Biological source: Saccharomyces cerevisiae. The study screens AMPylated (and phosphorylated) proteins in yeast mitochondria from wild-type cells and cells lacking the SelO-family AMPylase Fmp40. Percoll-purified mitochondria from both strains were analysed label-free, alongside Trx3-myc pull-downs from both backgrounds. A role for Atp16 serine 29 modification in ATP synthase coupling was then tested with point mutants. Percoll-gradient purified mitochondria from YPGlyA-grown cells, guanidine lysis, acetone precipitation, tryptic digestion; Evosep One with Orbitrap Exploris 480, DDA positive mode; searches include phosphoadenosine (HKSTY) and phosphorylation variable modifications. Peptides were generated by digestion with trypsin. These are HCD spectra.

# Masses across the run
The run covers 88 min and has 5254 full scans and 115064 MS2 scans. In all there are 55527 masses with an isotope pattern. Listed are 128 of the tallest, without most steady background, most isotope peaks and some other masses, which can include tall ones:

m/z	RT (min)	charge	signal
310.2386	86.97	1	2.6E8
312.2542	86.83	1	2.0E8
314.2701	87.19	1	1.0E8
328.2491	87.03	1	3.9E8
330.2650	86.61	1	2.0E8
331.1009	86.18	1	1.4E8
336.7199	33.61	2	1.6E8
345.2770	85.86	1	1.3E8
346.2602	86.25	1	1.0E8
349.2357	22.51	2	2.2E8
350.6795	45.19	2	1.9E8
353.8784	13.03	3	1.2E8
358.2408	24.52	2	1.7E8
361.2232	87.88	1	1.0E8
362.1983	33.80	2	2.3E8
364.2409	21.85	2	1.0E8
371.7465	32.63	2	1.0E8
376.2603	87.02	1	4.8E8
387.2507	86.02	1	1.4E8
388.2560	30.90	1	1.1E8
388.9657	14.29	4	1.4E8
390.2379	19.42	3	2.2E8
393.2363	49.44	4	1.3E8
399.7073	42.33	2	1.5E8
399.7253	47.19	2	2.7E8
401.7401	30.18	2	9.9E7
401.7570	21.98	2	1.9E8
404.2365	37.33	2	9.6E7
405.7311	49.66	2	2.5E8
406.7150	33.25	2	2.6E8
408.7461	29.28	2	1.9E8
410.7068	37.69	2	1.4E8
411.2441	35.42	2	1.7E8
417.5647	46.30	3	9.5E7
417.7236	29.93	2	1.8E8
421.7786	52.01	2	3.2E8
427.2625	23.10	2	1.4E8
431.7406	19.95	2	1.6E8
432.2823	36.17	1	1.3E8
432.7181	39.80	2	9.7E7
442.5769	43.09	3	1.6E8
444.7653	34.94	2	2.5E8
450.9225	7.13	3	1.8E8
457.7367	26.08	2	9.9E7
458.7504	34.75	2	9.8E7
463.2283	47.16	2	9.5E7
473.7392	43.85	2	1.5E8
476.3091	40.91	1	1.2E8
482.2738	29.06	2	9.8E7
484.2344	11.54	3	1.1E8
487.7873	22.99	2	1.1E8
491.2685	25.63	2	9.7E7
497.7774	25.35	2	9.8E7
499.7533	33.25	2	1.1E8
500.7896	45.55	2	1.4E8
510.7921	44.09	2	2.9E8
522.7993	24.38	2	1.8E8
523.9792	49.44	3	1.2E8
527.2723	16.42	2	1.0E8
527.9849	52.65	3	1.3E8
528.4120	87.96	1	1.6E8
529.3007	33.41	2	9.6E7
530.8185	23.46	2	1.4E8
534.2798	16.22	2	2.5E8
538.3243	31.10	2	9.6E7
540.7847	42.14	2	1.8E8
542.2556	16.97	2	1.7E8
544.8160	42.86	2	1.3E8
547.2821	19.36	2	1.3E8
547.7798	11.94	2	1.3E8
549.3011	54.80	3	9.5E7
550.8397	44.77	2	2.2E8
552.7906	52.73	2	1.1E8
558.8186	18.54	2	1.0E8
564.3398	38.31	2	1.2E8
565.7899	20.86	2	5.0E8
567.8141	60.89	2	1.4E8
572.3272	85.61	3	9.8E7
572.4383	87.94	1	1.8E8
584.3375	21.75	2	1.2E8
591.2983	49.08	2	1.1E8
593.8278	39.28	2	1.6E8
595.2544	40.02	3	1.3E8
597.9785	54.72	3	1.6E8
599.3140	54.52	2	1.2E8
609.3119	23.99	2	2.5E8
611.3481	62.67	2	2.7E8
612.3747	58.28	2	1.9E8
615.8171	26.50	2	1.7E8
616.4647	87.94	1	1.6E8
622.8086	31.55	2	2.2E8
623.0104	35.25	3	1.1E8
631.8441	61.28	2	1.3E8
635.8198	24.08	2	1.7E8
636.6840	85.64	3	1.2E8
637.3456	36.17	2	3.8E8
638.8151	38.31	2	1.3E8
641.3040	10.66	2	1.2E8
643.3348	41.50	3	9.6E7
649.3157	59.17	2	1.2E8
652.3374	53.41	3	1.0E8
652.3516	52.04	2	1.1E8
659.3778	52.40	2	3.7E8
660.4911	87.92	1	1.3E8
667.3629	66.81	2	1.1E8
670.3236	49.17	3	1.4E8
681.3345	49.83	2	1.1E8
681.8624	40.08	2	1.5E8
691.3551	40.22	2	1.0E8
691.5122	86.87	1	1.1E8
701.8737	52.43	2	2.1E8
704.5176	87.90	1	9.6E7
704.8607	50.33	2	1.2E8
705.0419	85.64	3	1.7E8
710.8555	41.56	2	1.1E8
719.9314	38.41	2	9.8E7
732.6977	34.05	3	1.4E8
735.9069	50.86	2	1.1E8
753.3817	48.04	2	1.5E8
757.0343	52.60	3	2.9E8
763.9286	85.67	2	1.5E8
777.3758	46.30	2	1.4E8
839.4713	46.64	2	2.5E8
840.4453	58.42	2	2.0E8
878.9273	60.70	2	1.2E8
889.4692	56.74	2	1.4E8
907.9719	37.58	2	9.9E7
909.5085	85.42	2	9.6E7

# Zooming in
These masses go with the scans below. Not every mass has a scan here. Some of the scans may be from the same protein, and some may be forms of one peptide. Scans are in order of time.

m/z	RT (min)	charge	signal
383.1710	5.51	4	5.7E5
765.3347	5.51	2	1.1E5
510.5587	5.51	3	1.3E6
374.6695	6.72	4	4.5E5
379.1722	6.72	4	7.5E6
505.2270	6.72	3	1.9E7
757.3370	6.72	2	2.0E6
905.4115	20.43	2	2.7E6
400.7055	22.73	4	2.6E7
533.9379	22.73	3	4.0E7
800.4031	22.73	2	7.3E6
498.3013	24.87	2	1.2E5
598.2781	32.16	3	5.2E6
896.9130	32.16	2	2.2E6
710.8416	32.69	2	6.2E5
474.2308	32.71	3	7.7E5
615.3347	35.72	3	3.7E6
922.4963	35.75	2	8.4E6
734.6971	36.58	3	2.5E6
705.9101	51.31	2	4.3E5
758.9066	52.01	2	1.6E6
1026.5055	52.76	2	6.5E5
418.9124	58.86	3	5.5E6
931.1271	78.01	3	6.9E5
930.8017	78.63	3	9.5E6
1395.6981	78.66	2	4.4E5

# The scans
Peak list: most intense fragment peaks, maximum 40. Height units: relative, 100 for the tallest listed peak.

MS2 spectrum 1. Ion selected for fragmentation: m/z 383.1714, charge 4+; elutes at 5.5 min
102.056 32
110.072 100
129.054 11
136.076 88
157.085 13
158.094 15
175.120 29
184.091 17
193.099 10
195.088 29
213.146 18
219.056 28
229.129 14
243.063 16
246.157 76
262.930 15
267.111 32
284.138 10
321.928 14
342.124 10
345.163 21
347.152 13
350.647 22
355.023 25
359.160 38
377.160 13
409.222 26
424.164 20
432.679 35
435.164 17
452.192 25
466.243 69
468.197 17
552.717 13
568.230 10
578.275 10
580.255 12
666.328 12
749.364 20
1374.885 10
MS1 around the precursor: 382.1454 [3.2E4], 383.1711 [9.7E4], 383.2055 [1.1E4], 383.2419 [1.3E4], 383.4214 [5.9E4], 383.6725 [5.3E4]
Leading candidate: HEQGAGHM(ox)AEGYAR
Estimated probability: 99%
Protein: Acetolactate synthase catalytic subunit, mitochondrial (ILV2, P07342)
Interpreted peaks:
102.056  imm(E)
110.072  imm(H)
136.076  imm(Y)
158.094  y1-NH3
175.120  y1
195.088  int(GH)
229.129  y2-NH3
246.157  y2
267.111  b2
342.124  int(GHM(ox))
350.647  b7-NH3++
359.160  b7++
377.160  b3-H2O
409.222  y3
424.164  b8-NH3++
432.679  b8++
435.164  b4-NH3
452.192  b4
466.243  y4
468.197  b9++
552.717  b11-NH3++
580.255  b6
666.328  y6
749.364  y7-CH4SO

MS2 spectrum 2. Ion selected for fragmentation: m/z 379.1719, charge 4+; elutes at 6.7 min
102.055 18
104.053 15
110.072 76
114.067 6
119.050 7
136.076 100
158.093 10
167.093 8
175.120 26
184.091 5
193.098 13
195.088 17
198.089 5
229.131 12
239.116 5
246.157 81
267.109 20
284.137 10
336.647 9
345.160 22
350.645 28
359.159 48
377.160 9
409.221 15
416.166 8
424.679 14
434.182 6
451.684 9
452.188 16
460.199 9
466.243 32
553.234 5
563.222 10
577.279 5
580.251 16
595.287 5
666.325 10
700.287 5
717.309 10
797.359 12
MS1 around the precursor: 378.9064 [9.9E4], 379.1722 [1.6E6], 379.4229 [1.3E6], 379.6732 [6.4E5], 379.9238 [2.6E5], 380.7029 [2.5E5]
Compared with scan 1, the neutral mass is about 16.00 Da lighter. Shared peaks include scan 1's b4, b6, b7++, y1, y2, y3, y4 and y6. Shifted by that mass, divided by the ion's charge: that scan's b8++ to 424.679, b9++ to 460.199.
Leading candidate: HEQGAGHMAEGYAR
Estimated probability: 99%
Protein: Acetolactate synthase catalytic subunit, mitochondrial (ILV2, P07342)
Interpreted peaks:
102.055  imm(E)
104.053  imm(M)
110.072  imm(H)
136.076  imm(Y)
158.093  y1-NH3
167.093  int(GH-CO)
175.120  y1
195.088  int(GH)
198.089  b3++
229.131  y2-NH3
239.116  a2
246.157  y2
267.109  b2
350.645  b7-NH3++
359.159  b7++
377.160  b3-H2O
409.221  y3
416.166  b8-NH3++
424.679  b8++
434.182  b4-H2O
451.684  b9-NH3++
452.188  b4
460.199  b9++
466.243  y4
553.234  b11++
563.222  b6-NH3
577.279  y5-H2O
580.251  b6
595.287  y5
666.325  y6
700.287  b7-NH3
717.309  b7
797.359  y7

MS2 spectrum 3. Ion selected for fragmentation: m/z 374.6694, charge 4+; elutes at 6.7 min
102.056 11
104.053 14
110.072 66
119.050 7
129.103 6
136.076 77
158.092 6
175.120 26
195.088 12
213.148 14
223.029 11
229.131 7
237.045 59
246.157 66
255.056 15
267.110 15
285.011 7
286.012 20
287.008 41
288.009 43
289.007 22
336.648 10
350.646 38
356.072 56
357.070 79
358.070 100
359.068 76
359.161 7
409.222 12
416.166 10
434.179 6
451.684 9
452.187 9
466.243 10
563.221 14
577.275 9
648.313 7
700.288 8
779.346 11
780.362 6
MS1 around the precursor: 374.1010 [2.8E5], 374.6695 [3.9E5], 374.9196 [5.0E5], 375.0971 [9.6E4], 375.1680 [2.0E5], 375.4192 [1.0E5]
Compared with scan 2, the neutral mass is about 18.01 Da lighter. Recurring here: scan 2's b2, b4, b7++, y1, y2, y3 and y4. Moved by the same mass: scan 2's y5 to 577.275, y6 to 648.313.
Leading candidate: HEQGAGHMAE(-h2o)GYAR
Estimated probability: 85%
Protein: Acetolactate synthase catalytic subunit, mitochondrial (ILV2, P07342)
Interpreted peaks:
102.056  imm(E)
104.053  imm(M)
110.072  imm(H)
136.076  imm(Y)
158.092  y1-NH3
175.120  y1
195.088  int(GH)
229.131  y2-NH3
246.157  y2
267.110  b2
350.646  b7-NH3++
359.161  b7++
409.222  y3
416.166  b8-NH3++
434.179  b4-H2O
451.684  b9-NH3++
452.187  b4
466.243  y4
563.221  b6-NH3
577.275  y5
648.313  y6
700.288  b7-NH3

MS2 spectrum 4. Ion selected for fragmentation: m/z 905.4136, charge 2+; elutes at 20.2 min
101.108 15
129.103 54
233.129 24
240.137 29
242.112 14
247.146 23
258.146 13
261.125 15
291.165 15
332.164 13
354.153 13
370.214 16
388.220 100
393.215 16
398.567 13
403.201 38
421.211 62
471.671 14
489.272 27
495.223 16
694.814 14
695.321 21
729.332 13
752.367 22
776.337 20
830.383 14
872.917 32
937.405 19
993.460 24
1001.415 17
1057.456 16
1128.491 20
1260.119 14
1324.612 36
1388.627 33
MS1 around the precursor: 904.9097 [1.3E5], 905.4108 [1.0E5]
Leading candidate: KEYPYAYM(ox)EETPGSK at M+1
Estimated probability: 99%
Protein: Acetolactate synthase catalytic subunit, mitochondrial (ILV2, P07342)
Interpreted peaks:
101.108  a1
129.103  y1-H2O
233.129  int(YP-CO)
240.137  b2-H2O
258.146  b2
261.125  int(YP)
291.165  y3
332.164  int(PYA)
370.214  y4-H2O
388.220  y4
393.215  a3
403.201  b3-H2O
421.211  b3
489.272  y5
495.223  int(YPYA)
694.814  y12++
695.321  y12++ isotope
729.332  y7-H2O
752.367  b6
776.337  y13++
872.917  prec-CH4SO++
993.460  y9-CH4SO
1057.456  y9
1128.491  y10
1324.612  y12-CH4SO
1388.627  y12

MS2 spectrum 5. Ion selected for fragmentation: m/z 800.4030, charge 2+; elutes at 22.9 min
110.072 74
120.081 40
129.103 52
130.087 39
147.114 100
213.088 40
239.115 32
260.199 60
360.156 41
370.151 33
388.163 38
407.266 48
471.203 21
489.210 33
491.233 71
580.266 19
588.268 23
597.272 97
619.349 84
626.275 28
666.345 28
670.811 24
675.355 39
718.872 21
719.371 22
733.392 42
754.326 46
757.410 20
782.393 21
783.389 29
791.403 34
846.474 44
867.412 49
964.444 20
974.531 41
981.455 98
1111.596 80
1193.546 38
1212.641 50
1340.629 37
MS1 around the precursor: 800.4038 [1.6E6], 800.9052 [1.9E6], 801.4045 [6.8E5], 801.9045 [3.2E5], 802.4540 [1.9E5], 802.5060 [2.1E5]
Leading candidate: YSHTHQLNPDFIK
Estimated probability: 99%
Protein: Acetolactate synthase catalytic subunit, mitochondrial (ILV2, P07342)
Interpreted peaks:
110.072  imm(H)
120.081  imm(F)
129.103  y1-H2O
130.087  y1-NH3
147.114  y1
213.088  int(PD)
239.115  int(HT)
260.199  y2
360.156  int(PDF)
370.151  b3-H2O
388.163  b3
407.266  y3
471.203  b4-H2O
489.210  b4
491.233  b8++
588.268  b10-H2O++
597.272  b10++
619.349  y5
626.275  b5
666.345  y11-H2O++
670.811  b11++
675.355  y11++
718.872  y12++
719.371  y12++ isotope
733.392  y6
754.326  b6
791.403  prec-H2O++
846.474  y7
867.412  b7
964.444  b8-NH3
974.531  y8
981.455  b8
1111.596  y9
1193.546  b10
1212.641  y10

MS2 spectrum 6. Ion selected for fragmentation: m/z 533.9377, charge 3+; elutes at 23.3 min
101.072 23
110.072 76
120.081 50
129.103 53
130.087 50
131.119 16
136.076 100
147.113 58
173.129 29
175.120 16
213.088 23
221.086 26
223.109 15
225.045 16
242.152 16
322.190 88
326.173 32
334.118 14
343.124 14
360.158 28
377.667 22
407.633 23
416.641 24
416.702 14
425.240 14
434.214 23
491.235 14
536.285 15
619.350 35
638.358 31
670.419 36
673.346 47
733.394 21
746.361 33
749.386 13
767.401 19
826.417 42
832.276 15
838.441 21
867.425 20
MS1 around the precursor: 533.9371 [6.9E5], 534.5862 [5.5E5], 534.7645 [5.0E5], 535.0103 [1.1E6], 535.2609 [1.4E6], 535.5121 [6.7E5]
Same neutral mass as scan 5, at another charge and at about the same time. The peaks in common include scan 5's b7, b8++, y1, y5 and y6.
Leading candidate: YSHTHQLNPDFIK
Estimated probability: 90%
Protein: Acetolactate synthase catalytic subunit, mitochondrial (ILV2, P07342)
Interpreted peaks:
101.072  imm(Q)
110.072  imm(H)
120.081  imm(F)
129.103  y1-H2O
130.087  y1-NH3
136.076  imm(Y)
147.113  y1
223.109  a2
360.158  int(PDF)
377.667  b6++
434.214  b7++
491.235  b8++
619.350  y5
733.394  y6
867.425  b7

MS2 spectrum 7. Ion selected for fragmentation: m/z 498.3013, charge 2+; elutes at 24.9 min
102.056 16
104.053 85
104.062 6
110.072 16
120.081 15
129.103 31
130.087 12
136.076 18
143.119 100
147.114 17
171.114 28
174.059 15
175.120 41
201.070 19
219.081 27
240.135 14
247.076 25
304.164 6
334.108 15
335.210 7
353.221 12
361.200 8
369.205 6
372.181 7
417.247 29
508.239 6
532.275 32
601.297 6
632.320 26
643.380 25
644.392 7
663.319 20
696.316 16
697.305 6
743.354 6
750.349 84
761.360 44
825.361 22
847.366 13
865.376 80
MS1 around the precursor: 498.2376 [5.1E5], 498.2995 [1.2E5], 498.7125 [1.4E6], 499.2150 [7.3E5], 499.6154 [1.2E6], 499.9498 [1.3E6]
Leading candidate: (pyro)-QKLPLSAQK
Estimated probability: 90%
Protein: Mitochondrial inner membrane i-AAA protease supercomplex subunit MGR3 (MGR3, Q04472)
Interpreted peaks:
129.103  y1-H2O
130.087  y1-NH3
147.114  y1
240.135  b2
335.210  b3-H2O
353.221  b3
643.380  y6
Apparently also in the isolation window: MDSMDLER (2+, m/z 498.71): y1 175.120, b2 247.076, y2 304.164, b3 334.108, y3 417.247, y4 532.275, y6 750.349, y7 865.376

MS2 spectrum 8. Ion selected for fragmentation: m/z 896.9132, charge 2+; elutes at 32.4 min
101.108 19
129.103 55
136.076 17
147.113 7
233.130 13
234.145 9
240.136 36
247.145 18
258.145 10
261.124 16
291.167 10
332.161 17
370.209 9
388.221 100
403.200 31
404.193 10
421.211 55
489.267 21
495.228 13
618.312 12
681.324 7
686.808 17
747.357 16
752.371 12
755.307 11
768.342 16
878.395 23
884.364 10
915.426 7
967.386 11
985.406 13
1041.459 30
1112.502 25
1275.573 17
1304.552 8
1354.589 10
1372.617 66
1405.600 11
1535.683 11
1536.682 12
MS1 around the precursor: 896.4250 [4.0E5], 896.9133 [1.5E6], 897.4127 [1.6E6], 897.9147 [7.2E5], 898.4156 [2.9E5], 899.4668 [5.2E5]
Leading candidate: KEYPYAYMEETPGSK
Estimated probability: 99%
Protein: Acetolactate synthase catalytic subunit, mitochondrial (ILV2, P07342)
Interpreted peaks:
101.108  a1
129.103  y1-H2O
136.076  imm(Y)
147.113  y1
233.130  int(YP-CO)
234.145  y2
240.136  b2-H2O
258.145  b2
261.124  int(YP)
291.167  y3
332.161  int(PYA)
370.209  y4-H2O
388.221  y4
403.200  b3-H2O
421.211  b3
489.267  y5
495.228  int(YPYA)
618.312  y6
681.324  b5
686.808  y12++
747.357  y7
752.371  b6
755.307  int(PYAYME)
768.342  y13++
878.395  y8
915.426  b7
1041.459  y9
1112.502  y10
1275.573  y11
1304.552  b10
1354.589  y12-H2O
1372.617  y12
1405.600  b11
1535.683  y13
1536.682  y13 isotope

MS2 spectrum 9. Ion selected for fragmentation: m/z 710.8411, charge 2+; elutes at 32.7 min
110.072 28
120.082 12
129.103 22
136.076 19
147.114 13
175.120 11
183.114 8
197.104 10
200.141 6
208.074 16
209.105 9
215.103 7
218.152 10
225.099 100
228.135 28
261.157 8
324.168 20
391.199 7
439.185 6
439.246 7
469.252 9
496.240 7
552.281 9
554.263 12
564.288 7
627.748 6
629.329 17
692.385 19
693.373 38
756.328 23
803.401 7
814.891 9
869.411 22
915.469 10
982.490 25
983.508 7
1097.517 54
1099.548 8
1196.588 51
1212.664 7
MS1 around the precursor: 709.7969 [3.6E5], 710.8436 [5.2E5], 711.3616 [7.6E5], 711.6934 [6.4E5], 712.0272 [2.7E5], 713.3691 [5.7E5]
Leading candidate: SHVDLLSDDYTR
Estimated probability: 99%
Protein: Mitochondrial inner membrane i-AAA protease supercomplex subunit MGR3 (MGR3, Q04472)
Interpreted peaks:
110.072  imm(H)
136.076  imm(Y)
175.120  y1
197.104  a2
215.103  int(VD)
225.099  b2
324.168  b3
552.281  b5
554.263  y4
869.411  y7
982.490  y8
1097.517  y9
1196.588  y10

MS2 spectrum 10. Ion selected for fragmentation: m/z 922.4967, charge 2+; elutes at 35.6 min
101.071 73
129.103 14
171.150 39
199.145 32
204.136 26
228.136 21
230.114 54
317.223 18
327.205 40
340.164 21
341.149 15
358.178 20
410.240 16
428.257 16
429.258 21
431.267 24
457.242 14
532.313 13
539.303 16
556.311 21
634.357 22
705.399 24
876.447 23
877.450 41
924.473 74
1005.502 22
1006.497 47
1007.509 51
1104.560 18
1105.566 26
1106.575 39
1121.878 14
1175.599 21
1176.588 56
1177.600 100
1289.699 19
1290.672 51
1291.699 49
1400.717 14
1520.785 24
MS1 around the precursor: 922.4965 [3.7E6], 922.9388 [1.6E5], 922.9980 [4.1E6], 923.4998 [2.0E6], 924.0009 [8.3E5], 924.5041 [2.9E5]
Leading candidate: VVQTQIAVEGDATTNLGK
Estimated probability: 99%
Protein: Acetolactate synthase catalytic subunit, mitochondrial (ILV2, P07342)
Interpreted peaks:
101.071  imm(Q)
129.103  y1-H2O
171.150  a2
199.145  b2
204.136  y2
317.223  y3
327.205  b3
410.240  b4-H2O
428.257  b4
431.267  y4
457.242  int(VQTQ)
532.313  y5
556.311  b5
876.447  y9
1005.502  y10
1104.560  y11
1175.599  y12

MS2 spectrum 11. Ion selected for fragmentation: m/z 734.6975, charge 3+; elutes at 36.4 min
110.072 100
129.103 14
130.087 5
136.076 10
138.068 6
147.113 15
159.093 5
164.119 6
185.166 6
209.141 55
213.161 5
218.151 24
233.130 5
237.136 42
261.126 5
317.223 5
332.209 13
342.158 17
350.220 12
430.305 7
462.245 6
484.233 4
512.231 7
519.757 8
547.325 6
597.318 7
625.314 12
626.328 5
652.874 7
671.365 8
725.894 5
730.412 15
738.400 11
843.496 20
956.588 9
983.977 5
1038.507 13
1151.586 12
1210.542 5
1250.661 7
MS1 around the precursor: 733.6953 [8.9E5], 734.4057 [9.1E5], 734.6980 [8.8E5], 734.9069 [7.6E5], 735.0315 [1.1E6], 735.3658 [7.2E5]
Leading candidate: HVIVTTGVGQHQM(ox)WAAQHW
Estimated probability: 50%
Protein: Acetolactate synthase catalytic subunit, mitochondrial (ILV2, P07342), if the peptide is right
Interpreted peaks:
110.072  imm(H)
159.093  imm(W)
185.166  int(VI-CO)
209.141  a2
213.161  int(VI)
237.136  b2
332.209  b3-H2O
342.158  y2
350.220  b3
1210.542  y9

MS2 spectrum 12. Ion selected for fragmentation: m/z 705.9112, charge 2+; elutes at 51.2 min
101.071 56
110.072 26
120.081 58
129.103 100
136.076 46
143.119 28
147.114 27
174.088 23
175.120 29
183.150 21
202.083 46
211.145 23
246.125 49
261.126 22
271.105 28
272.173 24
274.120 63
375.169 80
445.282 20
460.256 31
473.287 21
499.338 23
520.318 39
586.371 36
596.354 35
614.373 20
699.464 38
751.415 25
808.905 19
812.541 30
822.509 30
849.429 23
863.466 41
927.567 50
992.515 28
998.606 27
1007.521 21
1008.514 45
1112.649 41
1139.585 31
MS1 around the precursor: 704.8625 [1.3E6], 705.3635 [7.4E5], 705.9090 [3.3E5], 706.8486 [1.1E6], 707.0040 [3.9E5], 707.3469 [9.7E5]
Leading candidate: AVQNADLIIAVGAR
Estimated probability: 99%
Protein: Acetolactate synthase catalytic subunit, mitochondrial (ILV2, P07342)
Interpreted peaks:
101.071  imm(Q)
143.119  a2
175.120  y1
473.287  y5
586.371  y6
812.541  y8
927.567  y9
998.606  y10
1112.649  y11

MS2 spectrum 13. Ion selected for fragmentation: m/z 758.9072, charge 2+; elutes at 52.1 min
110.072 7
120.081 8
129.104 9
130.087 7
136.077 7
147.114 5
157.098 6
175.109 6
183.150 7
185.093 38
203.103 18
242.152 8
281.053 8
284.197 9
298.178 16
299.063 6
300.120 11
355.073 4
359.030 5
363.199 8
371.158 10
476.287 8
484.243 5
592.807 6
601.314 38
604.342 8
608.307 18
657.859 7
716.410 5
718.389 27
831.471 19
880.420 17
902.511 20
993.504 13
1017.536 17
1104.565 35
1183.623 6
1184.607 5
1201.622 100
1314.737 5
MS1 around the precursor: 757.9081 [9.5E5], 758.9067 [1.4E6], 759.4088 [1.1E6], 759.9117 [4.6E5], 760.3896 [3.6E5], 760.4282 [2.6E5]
Leading candidate: TTLPSN(deam)ALNQLTSR
Estimated probability: 99%
Protein: Acetolactate synthase catalytic subunit, mitochondrial (ILV2, P07342)
Interpreted peaks:
175.109  a2
185.093  b2-H2O
203.103  b2
242.152  int(QL)
298.178  b3-H2O
300.120  int(PSN(deam))
363.199  y3
371.158  int(PSN(deam)A)
476.287  y4
484.243  int(PSN(deam)AL)
592.807  y11-NH3++
601.314  y11++
604.342  y5
657.859  y12++
718.389  y6
831.471  y7
902.511  y8
1017.536  y9
1104.565  y10
1183.623  y11-H2O
1184.607  y11-NH3
1201.622  y11

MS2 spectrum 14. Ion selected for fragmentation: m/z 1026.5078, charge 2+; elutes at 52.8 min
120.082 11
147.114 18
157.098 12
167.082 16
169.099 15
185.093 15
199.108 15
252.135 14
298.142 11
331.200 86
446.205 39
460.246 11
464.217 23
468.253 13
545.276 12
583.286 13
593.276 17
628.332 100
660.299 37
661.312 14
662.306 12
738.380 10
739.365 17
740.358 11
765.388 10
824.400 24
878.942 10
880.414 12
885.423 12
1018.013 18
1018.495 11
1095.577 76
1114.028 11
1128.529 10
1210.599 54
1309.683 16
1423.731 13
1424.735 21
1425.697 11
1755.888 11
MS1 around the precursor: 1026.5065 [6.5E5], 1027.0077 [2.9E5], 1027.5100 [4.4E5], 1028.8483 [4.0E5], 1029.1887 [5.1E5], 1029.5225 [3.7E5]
Leading candidate: EPAPSFNVDPLEQPAEPSK
Estimated probability: 99%
Protein: Acetolactate synthase catalytic subunit, mitochondrial (ILV2, P07342)
Interpreted peaks:
120.082  imm(F)
147.114  y1
157.098  int(PS-CO)
167.082  int(PS-H2O)
169.099  int(PA)
185.093  int(PS)
199.108  a2
298.142  b3
331.200  y3
446.205  int(PSFN)
460.246  y4
464.217  b5-H2O
545.276  int(PSFNV)
628.332  y6
660.299  int(PSFNVD)
738.380  y7-H2O
739.365  y7-NH3
824.400  b8-H2O
885.423  y8
1018.013  prec-NH3++
1095.577  y10
1210.599  y11
1309.683  y12
1423.731  y13
1424.735  y13 isotope

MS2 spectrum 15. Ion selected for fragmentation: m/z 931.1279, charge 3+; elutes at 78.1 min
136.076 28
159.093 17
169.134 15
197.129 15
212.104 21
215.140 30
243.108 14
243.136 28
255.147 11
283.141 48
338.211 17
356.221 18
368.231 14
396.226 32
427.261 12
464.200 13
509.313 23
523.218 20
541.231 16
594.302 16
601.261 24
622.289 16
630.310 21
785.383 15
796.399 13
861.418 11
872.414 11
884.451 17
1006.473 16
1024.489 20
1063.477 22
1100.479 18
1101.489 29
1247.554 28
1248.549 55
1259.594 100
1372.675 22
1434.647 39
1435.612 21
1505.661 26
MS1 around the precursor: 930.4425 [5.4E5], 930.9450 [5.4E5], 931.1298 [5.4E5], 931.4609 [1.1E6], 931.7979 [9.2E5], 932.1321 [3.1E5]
Leading candidate: QNVDTVFGYPGGAILPVYDAIHN(deam)SDK
Estimated probability: 75%
Protein: Acetolactate synthase catalytic subunit, mitochondrial (ILV2, P07342), if the peptide is right
Interpreted peaks:
136.076  imm(Y)
212.104  int(PGG)
243.108  b2
283.141  int(PGGA)
396.226  int(PGGAI)
464.200  y4
509.313  int(PGGAIL)
541.231  b5-NH3
601.261  y5
630.310  y11++
785.383  y7
861.418  b8
884.451  y17++
1006.473  b9-H2O
1024.489  b9
1063.477  y9
1259.594  y11
1372.675  y12

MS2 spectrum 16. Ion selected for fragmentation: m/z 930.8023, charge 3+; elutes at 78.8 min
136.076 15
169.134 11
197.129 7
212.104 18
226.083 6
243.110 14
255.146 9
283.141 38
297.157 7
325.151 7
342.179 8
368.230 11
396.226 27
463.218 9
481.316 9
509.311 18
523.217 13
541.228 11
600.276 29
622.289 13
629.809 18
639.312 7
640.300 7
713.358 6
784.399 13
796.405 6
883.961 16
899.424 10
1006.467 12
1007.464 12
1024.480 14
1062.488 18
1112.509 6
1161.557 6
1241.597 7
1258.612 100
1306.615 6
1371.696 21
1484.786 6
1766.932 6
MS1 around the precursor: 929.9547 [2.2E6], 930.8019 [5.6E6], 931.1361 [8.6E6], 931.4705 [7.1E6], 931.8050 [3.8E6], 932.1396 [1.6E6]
Leading candidate: QNVDTVFGYPGGAILPVYDAIHNSDK
Estimated probability: 99%
Protein: Acetolactate synthase catalytic subunit, mitochondrial (ILV2, P07342)
Interpreted peaks:
136.076  imm(Y)
169.134  int(PV-CO)
197.129  int(PV)
212.104  int(PGG)
226.083  b2-NH3
243.110  b2
283.141  int(PGGA)
325.151  b3-NH3
342.179  b3
396.226  int(PGGAI)
463.218  y4
509.311  int(PGGAIL)
541.228  b5-NH3
600.276  y5
629.809  y11++
639.312  b6-H2O
640.300  b6-NH3
713.358  y6
784.399  y7
883.961  y17++
899.424  y8
1006.467  b9-H2O
1007.464  b9-H2O isotope
1024.480  b9
1062.488  y9
1161.557  y10
1241.597  y11-NH3
1258.612  y11
1306.615  b13
1371.696  y12
1484.786  y13
1766.932  y17

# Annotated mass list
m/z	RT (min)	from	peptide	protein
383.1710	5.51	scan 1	HEQGAGHM(ox)AEGYAR	ILV2
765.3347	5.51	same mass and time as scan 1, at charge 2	HEQGAGHM(ox)AEGYAR	ILV2
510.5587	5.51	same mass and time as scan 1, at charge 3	HEQGAGHM(ox)AEGYAR	ILV2
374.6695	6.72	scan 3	HEQGAGHMAE(-h2o)GYAR	ILV2
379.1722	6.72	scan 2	HEQGAGHMAEGYAR	ILV2
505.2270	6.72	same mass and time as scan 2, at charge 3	HEQGAGHMAEGYAR	ILV2
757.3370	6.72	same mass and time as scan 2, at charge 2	HEQGAGHMAEGYAR	ILV2
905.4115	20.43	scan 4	KEYPYAYM(ox)EETPGSK at M+1	ILV2
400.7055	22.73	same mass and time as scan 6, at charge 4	YSHTHQLNPDFIK	ILV2
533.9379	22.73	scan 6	YSHTHQLNPDFIK	ILV2
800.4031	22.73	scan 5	YSHTHQLNPDFIK	ILV2
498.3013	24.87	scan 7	(pyro)-QKLPLSAQK	MGR3
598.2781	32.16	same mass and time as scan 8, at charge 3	KEYPYAYMEETPGSK	ILV2
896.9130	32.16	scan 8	KEYPYAYMEETPGSK	ILV2
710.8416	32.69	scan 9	SHVDLLSDDYTR	MGR3
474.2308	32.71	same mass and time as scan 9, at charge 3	SHVDLLSDDYTR	MGR3
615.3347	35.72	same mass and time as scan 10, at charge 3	VVQTQIAVEGDATTNLGK	ILV2
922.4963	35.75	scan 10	VVQTQIAVEGDATTNLGK	ILV2
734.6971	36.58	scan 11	HVIVTTGVGQHQM(ox)WAAQHW (only a guess)	ILV2, if the peptide is right
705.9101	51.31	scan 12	AVQNADLIIAVGAR	ILV2
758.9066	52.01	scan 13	TTLPSN(deam)ALNQLTSR	ILV2
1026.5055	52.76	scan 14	EPAPSFNVDPLEQPAEPSK	ILV2
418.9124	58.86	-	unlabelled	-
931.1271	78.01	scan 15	QNVDTVFGYPGGAILPVYDAIHN(deam)SDK (uncertain)	ILV2, if the peptide is right
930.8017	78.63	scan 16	QNVDTVFGYPGGAILPVYDAIHNSDK	ILV2
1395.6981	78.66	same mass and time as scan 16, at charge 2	QNVDTVFGYPGGAILPVYDAIHNSDK	ILV2

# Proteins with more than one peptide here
- Scans 1, 2, 3, 4, 5, 6, 8, 10, 12, 13, 14 and 16: 8 peptides of Acetolactate synthase catalytic subunit, mitochondrial (ILV2, P07342). These scans cover residues 56-74, 105-130, 138-151, 266-279, 363-376, 416-433, 456-470 and 595-607 of its 687 residues. Scans 11 and 15 may belong here too.
- Scans 7 and 9: 2 peptides of Mitochondrial inner membrane i-AAA protease supercomplex subunit MGR3 (MGR3, Q04472). These scans cover residues 102-110 and 144-155 of its 501 residues.